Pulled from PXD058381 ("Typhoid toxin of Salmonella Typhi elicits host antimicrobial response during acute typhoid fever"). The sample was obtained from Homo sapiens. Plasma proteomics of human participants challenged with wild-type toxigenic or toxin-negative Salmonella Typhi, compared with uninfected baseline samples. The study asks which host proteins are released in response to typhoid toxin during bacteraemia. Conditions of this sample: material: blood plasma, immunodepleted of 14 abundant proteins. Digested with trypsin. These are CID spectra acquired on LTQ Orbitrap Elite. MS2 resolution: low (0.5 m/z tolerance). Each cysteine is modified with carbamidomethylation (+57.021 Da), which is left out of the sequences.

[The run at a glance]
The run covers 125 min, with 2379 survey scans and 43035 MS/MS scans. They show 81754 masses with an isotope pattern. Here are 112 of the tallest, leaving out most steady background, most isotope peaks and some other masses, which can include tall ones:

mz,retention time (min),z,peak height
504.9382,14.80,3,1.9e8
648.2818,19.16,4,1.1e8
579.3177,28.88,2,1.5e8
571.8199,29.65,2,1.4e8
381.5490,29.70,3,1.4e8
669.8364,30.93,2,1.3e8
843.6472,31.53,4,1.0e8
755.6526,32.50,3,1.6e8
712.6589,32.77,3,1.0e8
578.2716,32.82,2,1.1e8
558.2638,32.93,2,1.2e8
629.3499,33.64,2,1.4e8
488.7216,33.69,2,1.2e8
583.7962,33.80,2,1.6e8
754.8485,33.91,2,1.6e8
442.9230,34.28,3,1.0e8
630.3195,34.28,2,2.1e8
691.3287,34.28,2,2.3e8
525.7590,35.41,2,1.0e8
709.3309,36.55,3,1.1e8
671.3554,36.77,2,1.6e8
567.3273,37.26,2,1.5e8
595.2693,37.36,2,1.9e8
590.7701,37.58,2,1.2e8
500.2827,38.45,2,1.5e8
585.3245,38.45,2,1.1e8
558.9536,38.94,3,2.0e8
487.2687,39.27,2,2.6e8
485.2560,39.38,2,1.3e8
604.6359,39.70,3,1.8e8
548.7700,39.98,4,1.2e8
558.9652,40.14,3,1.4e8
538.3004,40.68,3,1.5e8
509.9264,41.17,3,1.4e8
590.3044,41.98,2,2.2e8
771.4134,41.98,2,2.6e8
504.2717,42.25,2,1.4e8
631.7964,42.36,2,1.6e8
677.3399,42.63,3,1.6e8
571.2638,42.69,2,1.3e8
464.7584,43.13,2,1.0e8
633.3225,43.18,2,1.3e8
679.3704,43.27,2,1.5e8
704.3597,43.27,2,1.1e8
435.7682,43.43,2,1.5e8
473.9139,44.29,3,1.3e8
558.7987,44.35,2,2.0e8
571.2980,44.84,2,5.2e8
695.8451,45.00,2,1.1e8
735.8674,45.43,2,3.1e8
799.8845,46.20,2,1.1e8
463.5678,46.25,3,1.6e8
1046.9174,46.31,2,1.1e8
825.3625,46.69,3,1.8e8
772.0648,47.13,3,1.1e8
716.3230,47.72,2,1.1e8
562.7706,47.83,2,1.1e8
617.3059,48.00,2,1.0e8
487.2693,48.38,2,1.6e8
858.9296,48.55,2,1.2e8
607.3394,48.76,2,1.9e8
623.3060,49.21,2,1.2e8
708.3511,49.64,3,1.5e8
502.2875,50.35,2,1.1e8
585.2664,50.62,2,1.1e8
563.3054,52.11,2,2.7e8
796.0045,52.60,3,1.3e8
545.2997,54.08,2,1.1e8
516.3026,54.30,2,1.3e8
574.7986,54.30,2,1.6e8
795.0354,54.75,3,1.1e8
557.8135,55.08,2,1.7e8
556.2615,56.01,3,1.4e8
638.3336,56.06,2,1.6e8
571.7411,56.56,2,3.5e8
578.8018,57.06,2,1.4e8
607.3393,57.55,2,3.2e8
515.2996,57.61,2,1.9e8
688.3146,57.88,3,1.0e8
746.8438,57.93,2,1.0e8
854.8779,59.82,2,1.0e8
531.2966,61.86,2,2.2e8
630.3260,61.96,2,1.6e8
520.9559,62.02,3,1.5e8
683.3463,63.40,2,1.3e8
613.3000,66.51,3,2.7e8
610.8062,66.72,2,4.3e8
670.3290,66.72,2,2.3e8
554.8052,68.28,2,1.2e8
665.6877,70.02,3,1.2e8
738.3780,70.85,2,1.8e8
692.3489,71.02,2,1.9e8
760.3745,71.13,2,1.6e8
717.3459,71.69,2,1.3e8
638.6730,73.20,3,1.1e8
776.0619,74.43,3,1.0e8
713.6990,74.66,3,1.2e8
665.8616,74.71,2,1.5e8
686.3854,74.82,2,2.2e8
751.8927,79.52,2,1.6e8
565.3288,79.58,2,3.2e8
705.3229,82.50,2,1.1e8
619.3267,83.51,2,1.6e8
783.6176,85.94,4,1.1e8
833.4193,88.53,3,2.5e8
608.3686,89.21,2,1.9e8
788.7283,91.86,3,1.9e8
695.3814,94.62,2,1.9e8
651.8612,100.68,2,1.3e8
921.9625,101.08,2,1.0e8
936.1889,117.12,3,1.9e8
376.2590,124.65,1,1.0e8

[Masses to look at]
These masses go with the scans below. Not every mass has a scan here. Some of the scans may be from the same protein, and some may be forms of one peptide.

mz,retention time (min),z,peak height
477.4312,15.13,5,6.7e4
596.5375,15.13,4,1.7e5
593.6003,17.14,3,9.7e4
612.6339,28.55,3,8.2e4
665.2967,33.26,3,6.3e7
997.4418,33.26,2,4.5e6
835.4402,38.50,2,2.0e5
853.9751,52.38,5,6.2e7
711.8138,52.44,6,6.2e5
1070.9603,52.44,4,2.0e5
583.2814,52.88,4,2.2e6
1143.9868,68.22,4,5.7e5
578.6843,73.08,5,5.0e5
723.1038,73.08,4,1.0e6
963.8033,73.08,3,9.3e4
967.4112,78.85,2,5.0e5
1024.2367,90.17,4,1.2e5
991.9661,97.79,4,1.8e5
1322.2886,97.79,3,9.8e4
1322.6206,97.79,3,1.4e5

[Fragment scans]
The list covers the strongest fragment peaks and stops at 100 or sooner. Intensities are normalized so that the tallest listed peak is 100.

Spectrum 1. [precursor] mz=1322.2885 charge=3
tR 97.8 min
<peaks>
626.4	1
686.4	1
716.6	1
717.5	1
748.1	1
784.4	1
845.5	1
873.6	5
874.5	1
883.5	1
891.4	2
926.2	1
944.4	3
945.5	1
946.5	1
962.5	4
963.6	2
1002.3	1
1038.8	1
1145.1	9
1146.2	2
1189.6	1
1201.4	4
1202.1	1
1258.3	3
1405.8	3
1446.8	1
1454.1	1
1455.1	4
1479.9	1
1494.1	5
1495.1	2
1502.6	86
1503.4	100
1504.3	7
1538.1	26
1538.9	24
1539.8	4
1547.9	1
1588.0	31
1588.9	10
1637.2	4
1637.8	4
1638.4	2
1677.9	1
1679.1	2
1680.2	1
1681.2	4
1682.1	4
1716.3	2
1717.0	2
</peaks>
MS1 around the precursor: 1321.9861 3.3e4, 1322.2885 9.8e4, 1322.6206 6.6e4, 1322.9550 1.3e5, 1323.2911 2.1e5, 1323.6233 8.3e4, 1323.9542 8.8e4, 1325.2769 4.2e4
Assigned peaks: y(21) 2+ = 1201.4 | y(27) 2+ = 1502.6 | y(28) 2+ +A = 1538.1 | y(30) 2+ +VV = 1637.2 | y(32) 2+ +AS = 1716.3 | b(10) = 962.5 | b(10)-H2O = 944.4 | b(10)-H2O iso1 = 945.5 | b(10) iso1 = 963.6
Candidate peptides:
- CSGTEASVVAPPPVVLLPDVETPSEEDCMFGNGKGYR 0.90

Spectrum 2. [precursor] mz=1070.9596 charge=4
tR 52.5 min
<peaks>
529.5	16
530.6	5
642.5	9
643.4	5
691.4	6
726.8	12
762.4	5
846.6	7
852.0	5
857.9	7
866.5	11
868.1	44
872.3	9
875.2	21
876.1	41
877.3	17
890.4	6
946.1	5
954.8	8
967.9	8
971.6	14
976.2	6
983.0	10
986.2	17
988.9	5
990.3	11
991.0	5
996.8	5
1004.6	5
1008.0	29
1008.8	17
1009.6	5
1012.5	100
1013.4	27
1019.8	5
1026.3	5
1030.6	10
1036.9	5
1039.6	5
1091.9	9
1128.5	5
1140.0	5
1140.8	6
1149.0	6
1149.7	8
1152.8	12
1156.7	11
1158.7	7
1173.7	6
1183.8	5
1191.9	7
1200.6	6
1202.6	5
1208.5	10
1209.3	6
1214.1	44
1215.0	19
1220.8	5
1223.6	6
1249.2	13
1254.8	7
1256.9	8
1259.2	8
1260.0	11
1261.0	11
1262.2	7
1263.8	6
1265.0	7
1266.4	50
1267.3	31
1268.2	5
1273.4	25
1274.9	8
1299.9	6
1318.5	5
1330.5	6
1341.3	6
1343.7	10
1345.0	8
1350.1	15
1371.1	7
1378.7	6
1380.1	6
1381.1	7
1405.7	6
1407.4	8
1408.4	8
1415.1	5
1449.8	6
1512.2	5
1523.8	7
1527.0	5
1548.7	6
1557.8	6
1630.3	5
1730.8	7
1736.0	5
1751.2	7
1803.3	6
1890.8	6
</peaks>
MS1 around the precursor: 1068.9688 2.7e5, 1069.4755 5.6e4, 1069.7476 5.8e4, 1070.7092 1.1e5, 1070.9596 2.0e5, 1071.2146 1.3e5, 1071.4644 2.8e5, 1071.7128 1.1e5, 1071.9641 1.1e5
Assigned peaks: y(4) = 529.5 | y(7) +TTD = 846.6 | y(14) 2+ = 876.1 | y(30) 3+ = 1214.1 | y(31) 3+ +H = 1260.0 | b(21) 2+ = 1208.5 | b(22) 2+ +D = 1266.4 | b(22)-H2O 2+ = 1256.9 | y(4) iso1 = 530.6
Candidate peptides:
- FSPATHPSEGLEENYCRNPDNDPQGPW(ox)CYTTDPEKR 0.15
- FSPATHPSEGLEENYCRNPDNDP(ox)QGPWCYTTDPEKR 0.10

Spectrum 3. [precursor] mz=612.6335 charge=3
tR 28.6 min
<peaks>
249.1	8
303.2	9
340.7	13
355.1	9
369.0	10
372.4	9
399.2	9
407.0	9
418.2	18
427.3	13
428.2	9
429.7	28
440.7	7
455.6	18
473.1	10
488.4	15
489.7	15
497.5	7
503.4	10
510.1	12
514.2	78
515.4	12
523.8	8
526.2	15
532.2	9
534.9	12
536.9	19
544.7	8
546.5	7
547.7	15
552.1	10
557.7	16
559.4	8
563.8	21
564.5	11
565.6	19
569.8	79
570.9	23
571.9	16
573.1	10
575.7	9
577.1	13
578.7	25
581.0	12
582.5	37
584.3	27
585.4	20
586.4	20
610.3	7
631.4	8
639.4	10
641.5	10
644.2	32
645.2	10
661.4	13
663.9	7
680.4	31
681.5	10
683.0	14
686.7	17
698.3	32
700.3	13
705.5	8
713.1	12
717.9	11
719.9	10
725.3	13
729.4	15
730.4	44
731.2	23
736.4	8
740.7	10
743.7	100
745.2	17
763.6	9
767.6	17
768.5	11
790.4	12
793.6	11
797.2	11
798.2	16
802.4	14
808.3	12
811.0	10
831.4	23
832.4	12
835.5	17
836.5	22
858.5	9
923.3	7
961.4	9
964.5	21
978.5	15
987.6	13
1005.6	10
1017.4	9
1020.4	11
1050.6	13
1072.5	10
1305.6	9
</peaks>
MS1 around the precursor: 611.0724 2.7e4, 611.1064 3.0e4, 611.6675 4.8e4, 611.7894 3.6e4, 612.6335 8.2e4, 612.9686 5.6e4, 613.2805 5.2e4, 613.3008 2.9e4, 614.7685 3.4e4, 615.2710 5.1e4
Assigned peaks: y(2) +KR = 303.2 | y(4) +PN = 514.2 | y(6) +TD = 730.4 | y(8) +FT = 978.5 | y(8) 2+ = 489.7 | b(3) +ELR = 399.2 | b(5) +PW(ox) = 698.3 | b(6) +C = 858.5 | b(6) 2+ = 429.7 | b(7) +F = 1005.6 | b(7) 2+ = 503.4 | b(12) 2+ = 767.6 | b(5)-H2O = 680.4 | y(9) 2+ or y(13) 3+ = 569.8 | y(7) or b(13) 2+ = 831.4 | y(4) iso1 = 515.4 | b(5)-H2O iso1 = 681.5 | y(6) iso1 = 731.2
Candidate peptides:
- ELRPW(ox)CFTTDPNKR 0.60
- ELRP(ox)WCFTTDPNKR 0.15

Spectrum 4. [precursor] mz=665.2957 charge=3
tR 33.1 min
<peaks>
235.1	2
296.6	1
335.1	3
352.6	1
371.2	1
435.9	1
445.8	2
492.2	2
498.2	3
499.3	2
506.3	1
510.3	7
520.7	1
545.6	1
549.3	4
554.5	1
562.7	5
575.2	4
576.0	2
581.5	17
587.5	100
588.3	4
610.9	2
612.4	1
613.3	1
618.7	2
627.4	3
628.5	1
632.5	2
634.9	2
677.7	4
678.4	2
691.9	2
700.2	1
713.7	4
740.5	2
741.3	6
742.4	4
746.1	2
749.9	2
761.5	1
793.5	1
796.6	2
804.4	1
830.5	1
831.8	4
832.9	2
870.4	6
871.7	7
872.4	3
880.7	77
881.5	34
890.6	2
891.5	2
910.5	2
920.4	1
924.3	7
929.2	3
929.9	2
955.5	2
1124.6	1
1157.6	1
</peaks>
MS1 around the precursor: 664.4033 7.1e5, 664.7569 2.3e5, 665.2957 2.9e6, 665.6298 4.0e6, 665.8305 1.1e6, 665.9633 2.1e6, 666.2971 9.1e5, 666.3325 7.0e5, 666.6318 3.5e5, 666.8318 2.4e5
Assigned peaks: y(2) +CR = 335.1 | y(3) +Y = 498.2 | y(5) +EN = 741.3 | y(6) +E = 870.4 | y(13) 2+ = 796.6 | y(14) 2+ +A = 831.8 | y(15) 2+ +P = 880.7 | y(15) 3+ = 587.5 | b(11) 2+ = 562.7 | b(12) 2+ +E = 627.4 | b(13) 2+ +E = 691.9 | b(16) 2+ +NYC = 910.5 | y(15)-H2O 3+ = 581.5 | y(5) iso1 = 742.4
Candidate peptides:
- FSPATHPSEGLEENYCR 0.99

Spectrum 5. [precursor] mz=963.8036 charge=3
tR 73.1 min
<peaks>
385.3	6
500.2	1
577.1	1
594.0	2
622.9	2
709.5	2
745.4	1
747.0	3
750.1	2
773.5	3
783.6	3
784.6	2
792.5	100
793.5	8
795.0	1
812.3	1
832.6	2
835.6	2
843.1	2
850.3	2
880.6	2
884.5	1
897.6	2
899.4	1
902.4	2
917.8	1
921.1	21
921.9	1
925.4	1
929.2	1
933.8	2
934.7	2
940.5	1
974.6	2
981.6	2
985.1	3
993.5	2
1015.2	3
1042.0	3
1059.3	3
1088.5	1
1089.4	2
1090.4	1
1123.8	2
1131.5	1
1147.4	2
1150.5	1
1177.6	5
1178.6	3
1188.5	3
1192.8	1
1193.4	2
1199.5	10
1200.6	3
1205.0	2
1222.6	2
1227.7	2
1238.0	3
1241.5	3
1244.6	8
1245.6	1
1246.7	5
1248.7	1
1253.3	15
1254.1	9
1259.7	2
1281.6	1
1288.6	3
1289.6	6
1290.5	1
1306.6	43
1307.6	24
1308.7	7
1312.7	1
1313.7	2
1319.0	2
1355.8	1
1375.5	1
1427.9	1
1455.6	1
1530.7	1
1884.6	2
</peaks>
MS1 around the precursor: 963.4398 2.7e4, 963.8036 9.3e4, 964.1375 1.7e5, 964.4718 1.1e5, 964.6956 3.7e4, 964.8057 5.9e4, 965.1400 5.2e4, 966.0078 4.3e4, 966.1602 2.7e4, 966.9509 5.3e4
Assigned peaks: y(3) +IPR = 385.3 | y(6) +LCD = 773.5 | y(9) +RWE = 1244.6 | y(12) 2+ +PNK = 792.5 | y(13) 2+ +D = 850.3 | y(21) 3+ = 921.1 | b(10) = 1306.6 | b(16) 2+ = 1059.3 | b(19) 2+ +LCD = 1253.3 | y(12)-H2O 2+ = 783.6 | y(18)-H2O 2+ = 1188.5 | b(10)-H2O = 1288.6 | b(10)-NH3 = 1289.6 | y(9) iso1 = 1245.6 | b(10)-NH3 iso1 = 1290.5 | b(10) iso1 = 1307.6
Candidate peptides:
- ELRPWCFTTDPNKRWELCDIPR 0.90

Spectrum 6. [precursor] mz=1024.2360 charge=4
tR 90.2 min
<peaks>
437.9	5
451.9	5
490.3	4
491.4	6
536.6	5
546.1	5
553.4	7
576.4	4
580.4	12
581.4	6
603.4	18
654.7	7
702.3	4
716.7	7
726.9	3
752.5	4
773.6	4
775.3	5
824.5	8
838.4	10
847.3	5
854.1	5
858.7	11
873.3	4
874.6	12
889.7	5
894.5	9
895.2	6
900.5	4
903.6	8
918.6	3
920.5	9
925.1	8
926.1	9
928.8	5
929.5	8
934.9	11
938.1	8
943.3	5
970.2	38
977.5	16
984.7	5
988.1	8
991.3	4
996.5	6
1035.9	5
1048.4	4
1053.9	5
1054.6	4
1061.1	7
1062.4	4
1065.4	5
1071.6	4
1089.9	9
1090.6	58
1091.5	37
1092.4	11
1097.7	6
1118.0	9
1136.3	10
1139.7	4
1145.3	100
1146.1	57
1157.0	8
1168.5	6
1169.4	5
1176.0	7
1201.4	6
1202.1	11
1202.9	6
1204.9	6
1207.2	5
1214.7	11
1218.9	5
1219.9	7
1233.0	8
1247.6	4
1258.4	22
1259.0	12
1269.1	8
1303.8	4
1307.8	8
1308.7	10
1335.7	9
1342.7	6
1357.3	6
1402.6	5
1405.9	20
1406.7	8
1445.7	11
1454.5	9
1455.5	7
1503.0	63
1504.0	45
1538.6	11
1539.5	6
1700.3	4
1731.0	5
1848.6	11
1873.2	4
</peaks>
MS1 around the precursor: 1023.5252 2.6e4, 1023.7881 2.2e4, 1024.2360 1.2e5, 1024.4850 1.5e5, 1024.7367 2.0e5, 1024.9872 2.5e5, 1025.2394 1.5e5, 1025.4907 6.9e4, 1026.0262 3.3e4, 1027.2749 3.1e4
Assigned peaks: y(5) = 580.4 | y(7) +GN(deam) = 752.5 | y(15) 2+ = 874.6 | y(16) +T = 1848.6 | y(16) 2+ = 925.1 | y(20) 2+ = 1145.3 | y(22) 2+ +LL = 1258.4 | y(23) 2+ +V = 1307.8 | y(24) 2+ +V = 1357.3 | y(25) 2+ +P = 1405.9 | y(26) 2+ +P = 1454.5 | y(26) 3+ = 970.2 | y(27) 2+ +P = 1503.0 | y(28) 2+ +A = 1538.6 | b(9) = 920.5 | b(11) +VA = 1090.6 | b(18) 2+ = 903.6 | b(32) 2+ = 1700.3 | y(26)-NH3 2+ or y(26)-H2O 2+ = 1445.7 | y(5) iso1 = 581.4 | b(11) iso1 = 1091.5
Candidate peptides:
- KCSGTEASVVAPPPVVLLPDVETPSEEDCMFGN(deam)GKGYR 0.40

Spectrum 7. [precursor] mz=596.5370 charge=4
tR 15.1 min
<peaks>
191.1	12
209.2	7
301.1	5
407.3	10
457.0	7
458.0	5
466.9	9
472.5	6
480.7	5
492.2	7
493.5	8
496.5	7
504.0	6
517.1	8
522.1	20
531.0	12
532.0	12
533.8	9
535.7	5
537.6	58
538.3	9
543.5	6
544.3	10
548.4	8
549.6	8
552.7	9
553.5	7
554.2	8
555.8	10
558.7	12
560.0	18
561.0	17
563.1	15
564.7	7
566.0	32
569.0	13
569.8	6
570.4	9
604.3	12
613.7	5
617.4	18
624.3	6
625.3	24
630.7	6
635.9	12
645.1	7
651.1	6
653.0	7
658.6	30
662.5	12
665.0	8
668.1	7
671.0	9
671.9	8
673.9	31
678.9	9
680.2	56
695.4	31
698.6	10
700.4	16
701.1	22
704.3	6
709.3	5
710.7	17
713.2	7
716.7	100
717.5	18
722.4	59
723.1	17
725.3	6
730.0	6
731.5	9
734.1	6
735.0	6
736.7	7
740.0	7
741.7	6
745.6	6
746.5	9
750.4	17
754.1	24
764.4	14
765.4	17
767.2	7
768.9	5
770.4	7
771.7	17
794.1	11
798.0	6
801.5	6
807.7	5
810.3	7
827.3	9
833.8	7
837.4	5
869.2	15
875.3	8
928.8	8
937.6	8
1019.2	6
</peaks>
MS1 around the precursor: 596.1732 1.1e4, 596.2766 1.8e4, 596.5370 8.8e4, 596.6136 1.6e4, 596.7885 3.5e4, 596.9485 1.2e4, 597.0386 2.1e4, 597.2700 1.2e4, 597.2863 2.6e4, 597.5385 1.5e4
Assigned peaks: y(5) = 617.4 | y(6) +M(ox) = 764.4 | y(9) 2+ +CVI = 569.0 | y(14) 2+ = 869.2 | y(15) 2+ +H = 937.6 | y(16) 2+ +Y = 1019.2 | y(17) 3+ +Q = 722.4 | y(18) 3+ +F = 771.7 | b(11) 2+ = 704.3 | b(12) 2+ +V = 754.1 | b(11)-H2O 2+ = 695.4 | a(2) = 191.1 | y(6)-H2O or b(18) 3+ = 746.5
Candidate peptides:
- AFQYHSKEQQCVIM(ox)AENRK 0.99

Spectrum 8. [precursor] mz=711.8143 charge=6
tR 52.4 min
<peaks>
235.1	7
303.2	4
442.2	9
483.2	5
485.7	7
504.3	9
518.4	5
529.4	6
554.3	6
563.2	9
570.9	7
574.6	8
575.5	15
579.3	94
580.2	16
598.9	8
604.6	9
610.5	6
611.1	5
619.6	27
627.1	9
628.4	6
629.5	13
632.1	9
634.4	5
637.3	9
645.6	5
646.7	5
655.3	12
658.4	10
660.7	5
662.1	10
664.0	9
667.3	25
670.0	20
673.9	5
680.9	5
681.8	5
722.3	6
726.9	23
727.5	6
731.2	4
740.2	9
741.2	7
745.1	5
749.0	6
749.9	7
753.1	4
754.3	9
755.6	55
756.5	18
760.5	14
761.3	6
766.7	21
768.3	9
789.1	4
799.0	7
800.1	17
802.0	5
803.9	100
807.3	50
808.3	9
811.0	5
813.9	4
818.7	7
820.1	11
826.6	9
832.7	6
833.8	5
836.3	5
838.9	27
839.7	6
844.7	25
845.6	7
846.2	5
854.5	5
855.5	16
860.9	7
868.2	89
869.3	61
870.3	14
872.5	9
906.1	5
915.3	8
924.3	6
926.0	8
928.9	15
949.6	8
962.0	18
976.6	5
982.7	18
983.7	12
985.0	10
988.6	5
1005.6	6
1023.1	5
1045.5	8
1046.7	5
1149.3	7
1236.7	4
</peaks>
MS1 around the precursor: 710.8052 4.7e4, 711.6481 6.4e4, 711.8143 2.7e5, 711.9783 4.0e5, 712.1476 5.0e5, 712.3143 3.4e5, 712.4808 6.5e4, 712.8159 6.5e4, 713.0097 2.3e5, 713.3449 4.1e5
Assigned peaks: y(2) +KR = 303.2 | y(4) +PE = 529.4 | y(11) 2+ = 726.9 | y(12) 2+ +G = 755.6 | y(14) 2+ +PQ = 868.2 | y(23) 3+ = 962.0 | b(2) +FS = 235.1 | b(5) +PAT = 504.3 | b(18) 2+ = 1045.5 | b(20) 3+ +PD = 768.3 | b(8)-H2O = 807.3 | b(8)-H2O iso1 = 808.3
Candidate peptides:
- FSPATHPSEGLEENYCRNPDNDPQGPWCYTTDPEKR at M+1 0.85

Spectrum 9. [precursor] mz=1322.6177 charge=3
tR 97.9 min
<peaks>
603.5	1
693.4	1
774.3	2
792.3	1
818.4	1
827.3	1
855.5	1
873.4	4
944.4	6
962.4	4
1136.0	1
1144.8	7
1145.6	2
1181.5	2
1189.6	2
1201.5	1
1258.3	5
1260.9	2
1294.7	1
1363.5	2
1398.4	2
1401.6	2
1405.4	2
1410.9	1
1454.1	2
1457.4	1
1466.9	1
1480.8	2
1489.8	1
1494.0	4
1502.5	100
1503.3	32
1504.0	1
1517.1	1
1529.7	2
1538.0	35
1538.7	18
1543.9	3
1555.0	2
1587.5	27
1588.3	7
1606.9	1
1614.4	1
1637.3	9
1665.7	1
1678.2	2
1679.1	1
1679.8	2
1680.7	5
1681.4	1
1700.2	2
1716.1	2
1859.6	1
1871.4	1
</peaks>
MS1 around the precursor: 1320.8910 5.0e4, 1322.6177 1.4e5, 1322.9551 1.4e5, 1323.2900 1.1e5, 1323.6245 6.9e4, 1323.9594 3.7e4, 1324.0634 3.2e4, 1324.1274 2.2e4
Assigned peaks: y(26) 2+ = 1454.1 | y(27) 2+ +P = 1502.5 | y(28) 2+ +A = 1538.0 | y(29) 2+ +V = 1587.5 | y(30) 2+ +V = 1637.3 | y(31) 2+ +S = 1680.7 | b(10) = 962.4 | y(27)-H2O 2+ = 1494.0 | b(8)-H2O = 774.3 | b(9)-H2O = 873.4 | b(10)-H2O = 944.4
Candidate peptides:
- CSGTEASVVAPPPVVLLPDVETPSEEDCMFGN(deam)GKGYR 0.40

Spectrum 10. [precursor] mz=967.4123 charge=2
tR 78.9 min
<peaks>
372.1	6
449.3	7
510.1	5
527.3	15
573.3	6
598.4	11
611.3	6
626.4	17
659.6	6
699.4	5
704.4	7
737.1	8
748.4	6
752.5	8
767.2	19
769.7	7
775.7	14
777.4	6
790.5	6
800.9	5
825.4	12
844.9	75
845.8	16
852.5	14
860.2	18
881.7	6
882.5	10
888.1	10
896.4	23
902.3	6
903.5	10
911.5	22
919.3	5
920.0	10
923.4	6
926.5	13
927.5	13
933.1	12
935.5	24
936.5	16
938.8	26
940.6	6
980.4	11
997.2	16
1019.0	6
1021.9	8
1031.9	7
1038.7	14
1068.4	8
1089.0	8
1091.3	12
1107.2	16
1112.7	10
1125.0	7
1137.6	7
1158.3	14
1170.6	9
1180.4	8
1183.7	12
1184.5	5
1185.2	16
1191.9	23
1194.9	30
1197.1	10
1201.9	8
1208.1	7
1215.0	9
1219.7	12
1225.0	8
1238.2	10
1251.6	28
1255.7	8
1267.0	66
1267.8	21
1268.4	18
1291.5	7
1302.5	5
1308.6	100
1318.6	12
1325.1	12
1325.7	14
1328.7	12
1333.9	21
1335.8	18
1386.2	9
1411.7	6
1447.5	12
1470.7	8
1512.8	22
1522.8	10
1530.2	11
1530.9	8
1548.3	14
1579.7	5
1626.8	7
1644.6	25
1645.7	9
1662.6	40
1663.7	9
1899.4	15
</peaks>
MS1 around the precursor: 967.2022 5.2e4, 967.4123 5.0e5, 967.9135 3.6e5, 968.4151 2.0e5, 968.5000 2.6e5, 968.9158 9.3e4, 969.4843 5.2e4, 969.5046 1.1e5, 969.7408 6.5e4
Assigned peaks: y(7) = 911.5 | y(9) +PW = 1194.9 | y(10) +G = 1251.6 | y(11) +G = 1308.6 | y(12) 2+ +V = 704.4 | y(13) +D = 1522.8 | y(14) +G = 1579.7 | y(14) 2+ = 790.5 | y(16) 2+ +PD = 896.4 | b(5) = 527.3 | b(6) +V = 626.4 | b(11) = 1183.7 | b(13) +YT = 1447.5 | b(15) +TN = 1662.6 | y(11)-NH3 = 1291.5 | b(5)-NH3 = 510.1 | b(12)-H2O = 1328.7 | b(15)-H2O = 1644.6 | b(11) iso1 = 1184.5 | b(15) iso1 = 1663.7
Candidate peptides:
- (fo)-NPDGDVGGPWCYTTNPR 0.90

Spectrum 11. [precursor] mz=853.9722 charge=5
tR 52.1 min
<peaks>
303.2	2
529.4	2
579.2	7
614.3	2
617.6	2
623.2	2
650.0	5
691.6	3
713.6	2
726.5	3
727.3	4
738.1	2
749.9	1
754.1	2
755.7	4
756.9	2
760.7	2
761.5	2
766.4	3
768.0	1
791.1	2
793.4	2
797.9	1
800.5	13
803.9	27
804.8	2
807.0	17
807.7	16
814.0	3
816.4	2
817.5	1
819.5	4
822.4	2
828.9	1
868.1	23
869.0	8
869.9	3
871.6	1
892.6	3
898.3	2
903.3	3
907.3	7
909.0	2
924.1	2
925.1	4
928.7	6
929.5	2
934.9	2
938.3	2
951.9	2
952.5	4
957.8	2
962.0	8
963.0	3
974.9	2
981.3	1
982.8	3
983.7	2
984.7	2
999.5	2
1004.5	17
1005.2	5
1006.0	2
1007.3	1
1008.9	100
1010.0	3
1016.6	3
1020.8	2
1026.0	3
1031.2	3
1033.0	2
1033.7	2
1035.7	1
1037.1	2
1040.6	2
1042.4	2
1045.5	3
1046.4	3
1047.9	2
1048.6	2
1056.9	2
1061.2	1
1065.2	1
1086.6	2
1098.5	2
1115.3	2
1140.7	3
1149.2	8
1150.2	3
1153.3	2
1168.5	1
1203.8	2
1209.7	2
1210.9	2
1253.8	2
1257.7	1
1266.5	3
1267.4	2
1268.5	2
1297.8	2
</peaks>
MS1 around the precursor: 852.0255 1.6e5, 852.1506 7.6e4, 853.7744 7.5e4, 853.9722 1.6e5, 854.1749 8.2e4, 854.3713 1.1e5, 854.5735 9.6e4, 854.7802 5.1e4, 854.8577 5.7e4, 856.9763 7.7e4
Assigned peaks: y(14) 2+ = 868.1 | b(18) 2+ = 1045.5 | b(21)-H2O 3+ = 800.5
Candidate peptides:
- FSPATHPSEGLEENYCRNPDN(deam)DPQGPWCYTTDPEKR 0.55
- FSPATHPSEGLEENYCRNPDNDPQGPWCYTTDPEKR at M+1 0.15
- FSPATHPSEGLEEN(deam)YCRNPDNDPQGPWCYTTDPEKR 0.10
- FSPATHPSEGLEENYCRN(deam)PDNDPQGPWCYTTDPEKR 0.05

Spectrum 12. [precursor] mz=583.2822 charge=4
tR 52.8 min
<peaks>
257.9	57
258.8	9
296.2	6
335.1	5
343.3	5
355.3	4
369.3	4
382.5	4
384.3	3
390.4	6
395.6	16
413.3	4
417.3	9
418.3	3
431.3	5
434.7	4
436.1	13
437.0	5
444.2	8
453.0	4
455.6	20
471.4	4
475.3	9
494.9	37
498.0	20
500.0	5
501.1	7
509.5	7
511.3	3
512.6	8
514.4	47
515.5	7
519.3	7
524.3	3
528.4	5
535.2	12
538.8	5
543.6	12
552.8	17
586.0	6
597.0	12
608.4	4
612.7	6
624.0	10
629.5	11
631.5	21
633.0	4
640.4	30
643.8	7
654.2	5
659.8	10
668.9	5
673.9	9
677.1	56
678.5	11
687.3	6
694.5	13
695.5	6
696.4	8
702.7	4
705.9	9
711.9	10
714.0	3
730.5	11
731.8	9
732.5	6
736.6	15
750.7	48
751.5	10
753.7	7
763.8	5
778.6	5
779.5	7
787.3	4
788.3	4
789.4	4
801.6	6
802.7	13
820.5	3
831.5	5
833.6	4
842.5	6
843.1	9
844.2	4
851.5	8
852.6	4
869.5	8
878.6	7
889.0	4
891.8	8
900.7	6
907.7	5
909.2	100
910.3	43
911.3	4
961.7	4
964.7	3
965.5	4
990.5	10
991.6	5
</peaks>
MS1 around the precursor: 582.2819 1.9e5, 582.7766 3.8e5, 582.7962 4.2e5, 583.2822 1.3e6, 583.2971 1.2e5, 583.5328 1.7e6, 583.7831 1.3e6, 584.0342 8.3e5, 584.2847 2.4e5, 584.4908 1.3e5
Assigned peaks: y(3) +NKR = 417.3 | y(4) +P = 514.4 | y(4) 2+ = 257.9 | y(5) +D = 629.5 | y(6) +T = 730.5 | y(7) +T = 831.5 | b(3) +(fo)-NPD = 355.3 | b(4) +R = 511.3 | b(5) +E = 640.4 | b(7) 2+ +LR = 455.6 | b(9) 2+ +PW = 597.0 | b(10) 2+ +C = 677.1 | b(11) 2+ +F = 750.7 | b(13) 2+ +TT = 851.5 | b(14) 2+ +D = 909.2 | y(3) iso1 = 418.3 | y(4) iso1 = 515.5
Candidate peptides:
- (fo)-NPDRELRPWCFTTDPNKR 0.80

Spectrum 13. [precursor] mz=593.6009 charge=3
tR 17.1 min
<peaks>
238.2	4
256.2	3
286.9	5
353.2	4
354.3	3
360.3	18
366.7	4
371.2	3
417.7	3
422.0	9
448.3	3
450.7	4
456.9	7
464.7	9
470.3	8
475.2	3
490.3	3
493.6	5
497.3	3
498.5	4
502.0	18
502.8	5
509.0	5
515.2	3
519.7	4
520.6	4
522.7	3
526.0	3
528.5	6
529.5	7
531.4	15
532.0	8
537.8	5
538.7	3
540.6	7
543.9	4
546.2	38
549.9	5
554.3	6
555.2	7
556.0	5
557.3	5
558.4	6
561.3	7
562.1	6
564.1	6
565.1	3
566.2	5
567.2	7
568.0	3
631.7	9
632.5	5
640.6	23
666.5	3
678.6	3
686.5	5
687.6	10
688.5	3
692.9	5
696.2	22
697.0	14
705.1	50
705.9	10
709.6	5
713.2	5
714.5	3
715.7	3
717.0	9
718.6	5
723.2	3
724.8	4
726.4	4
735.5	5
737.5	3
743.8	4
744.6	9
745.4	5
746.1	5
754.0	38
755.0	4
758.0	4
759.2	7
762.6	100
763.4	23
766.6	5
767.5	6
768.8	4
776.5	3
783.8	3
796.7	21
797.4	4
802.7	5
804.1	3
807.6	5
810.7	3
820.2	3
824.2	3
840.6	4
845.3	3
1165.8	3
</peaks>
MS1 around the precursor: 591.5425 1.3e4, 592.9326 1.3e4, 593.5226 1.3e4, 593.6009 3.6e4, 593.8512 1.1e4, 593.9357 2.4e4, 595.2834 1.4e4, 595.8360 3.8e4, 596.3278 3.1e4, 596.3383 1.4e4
Assigned peaks: y(3) +GKR = 360.3 | y(4) +D = 475.2 | y(6) +NP = 686.5 | y(7) 2+ +R = 422.0 | y(8) 2+ +C = 502.0 | y(10) 2+ +NY = 640.6 | y(11) 2+ +E = 705.1 | y(12) 2+ +D = 762.6 | y(13) 3+ +L = 546.2 | b(2) +(fo)-NL = 256.2 | b(3) +D = 371.2 | y(10)-H2O 2+ or y(10)-NH3 2+ = 631.7 | y(11)-H2O 2+ or y(11)-NH3 2+ = 696.2
Candidate peptides:
- (fo)-NLDENYCRNPDGKR 0.75

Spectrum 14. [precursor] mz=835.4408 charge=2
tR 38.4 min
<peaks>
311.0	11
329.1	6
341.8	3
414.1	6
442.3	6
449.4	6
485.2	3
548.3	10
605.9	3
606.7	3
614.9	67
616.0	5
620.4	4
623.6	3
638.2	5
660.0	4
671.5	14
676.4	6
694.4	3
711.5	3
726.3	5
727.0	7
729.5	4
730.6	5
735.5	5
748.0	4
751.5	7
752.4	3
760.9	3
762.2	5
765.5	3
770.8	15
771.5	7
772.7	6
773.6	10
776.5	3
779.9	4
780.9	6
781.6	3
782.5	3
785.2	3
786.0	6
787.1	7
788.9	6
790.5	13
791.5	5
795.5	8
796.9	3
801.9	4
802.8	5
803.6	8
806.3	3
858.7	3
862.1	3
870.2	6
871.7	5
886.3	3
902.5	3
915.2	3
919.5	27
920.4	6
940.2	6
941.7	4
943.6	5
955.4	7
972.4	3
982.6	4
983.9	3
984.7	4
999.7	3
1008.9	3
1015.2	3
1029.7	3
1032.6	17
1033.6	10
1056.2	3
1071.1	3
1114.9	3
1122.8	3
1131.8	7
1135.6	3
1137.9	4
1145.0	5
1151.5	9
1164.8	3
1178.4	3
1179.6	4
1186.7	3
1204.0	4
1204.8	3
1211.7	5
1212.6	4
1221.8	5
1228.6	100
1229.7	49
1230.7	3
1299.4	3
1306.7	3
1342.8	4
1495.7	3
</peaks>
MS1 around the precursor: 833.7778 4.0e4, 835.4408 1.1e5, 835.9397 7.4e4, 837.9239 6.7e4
Assigned peaks: y(4) = 548.3 | y(5) +K = 676.4 | y(6) +N = 790.5 | y(7) +E = 919.5 | y(8) +I = 1032.6 | y(10) +PV = 1228.6 | y(10) 2+ = 614.9 | y(11) 2+ +L = 671.5 | y(13) 2+ +AQ = 770.8 | b(3) +EAQ = 329.1 | b(4) +L = 442.3 | b(7) +PVI = 751.5 | b(10) +ENK = 1122.8 | b(11) +V = 1221.8 | y(7)-NH3 = 902.5 | b(3)-H2O = 311.0 | b(6)-H2O = 620.4 | b(7) iso1 = 752.4 | y(6) iso1 = 791.5 | y(7) iso1 = 920.4 | y(8) iso1 = 1033.6 | y(10) iso1 = 1229.7
Candidate peptides:
- EAQLPVIENKVCNR 0.99

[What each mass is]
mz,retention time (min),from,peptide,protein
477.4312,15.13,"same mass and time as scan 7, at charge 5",AFQYHSKEQQCVIM(ox)AENRK,PLG (or a close relative)
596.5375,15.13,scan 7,AFQYHSKEQQCVIM(ox)AENRK,PLG (or a close relative)
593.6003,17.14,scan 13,(fo)-NLDENYCRNPDGKR (uncertain),"PLG, if the peptide is right"
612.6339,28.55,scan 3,ELRPW(ox)CFTTDPNKR (uncertain),"PLG, if the peptide is right"
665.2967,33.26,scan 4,FSPATHPSEGLEENYCR,PLG
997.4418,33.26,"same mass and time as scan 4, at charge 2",FSPATHPSEGLEENYCR,PLG
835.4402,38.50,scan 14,EAQLPVIENKVCNR,PLG
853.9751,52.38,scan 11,FSPATHPSEGLEENYCRNPDN(deam)DPQGPWCYTTDPEKR (modification uncertain),PLG
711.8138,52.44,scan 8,FSPATHPSEGLEENYCRNPDNDPQGPWCYTTDPEKR at M+1,PLG
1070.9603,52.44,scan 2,FSPATHPSEGLEENYCRNPDNDPQGPW(ox)CYTTDPEKR (only a guess),"PLG, if the peptide is right"
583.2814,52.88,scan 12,(fo)-NPDRELRPWCFTTDPNKR (uncertain),"PLG, if the peptide is right"
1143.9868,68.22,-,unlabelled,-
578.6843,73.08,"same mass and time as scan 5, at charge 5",ELRPWCFTTDPNKRWELCDIPR,PLG
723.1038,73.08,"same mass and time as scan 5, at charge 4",ELRPWCFTTDPNKRWELCDIPR,PLG
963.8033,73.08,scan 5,ELRPWCFTTDPNKRWELCDIPR,PLG
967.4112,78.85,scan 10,(fo)-NPDGDVGGPWCYTTNPR,PLG
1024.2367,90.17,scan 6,KCSGTEASVVAPPPVVLLPDVETPSEEDCMFGN(deam)GKGYR (only a guess),"PLG, if the peptide is right"
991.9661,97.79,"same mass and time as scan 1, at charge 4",CSGTEASVVAPPPVVLLPDVETPSEEDCMFGNGKGYR,PLG
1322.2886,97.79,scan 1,CSGTEASVVAPPPVVLLPDVETPSEEDCMFGNGKGYR,PLG
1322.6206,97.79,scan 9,CSGTEASVVAPPPVVLLPDVETPSEEDCMFGN(deam)GKGYR (only a guess),"PLG, if the peptide is right"

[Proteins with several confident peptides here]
- Scans 1, 4, 5, 7, 8, 10, 11 and 14: 7 peptides of Plasminogen (PLG, P00747). These scans cover residues 63-81, 137-172, 240-261, 454-490, 533-549 and 718-731 of its 810 residues. 1 of the peptides could also come from a close relative. Scans 2, 3, 6, 9, 12 and 13 may belong here too.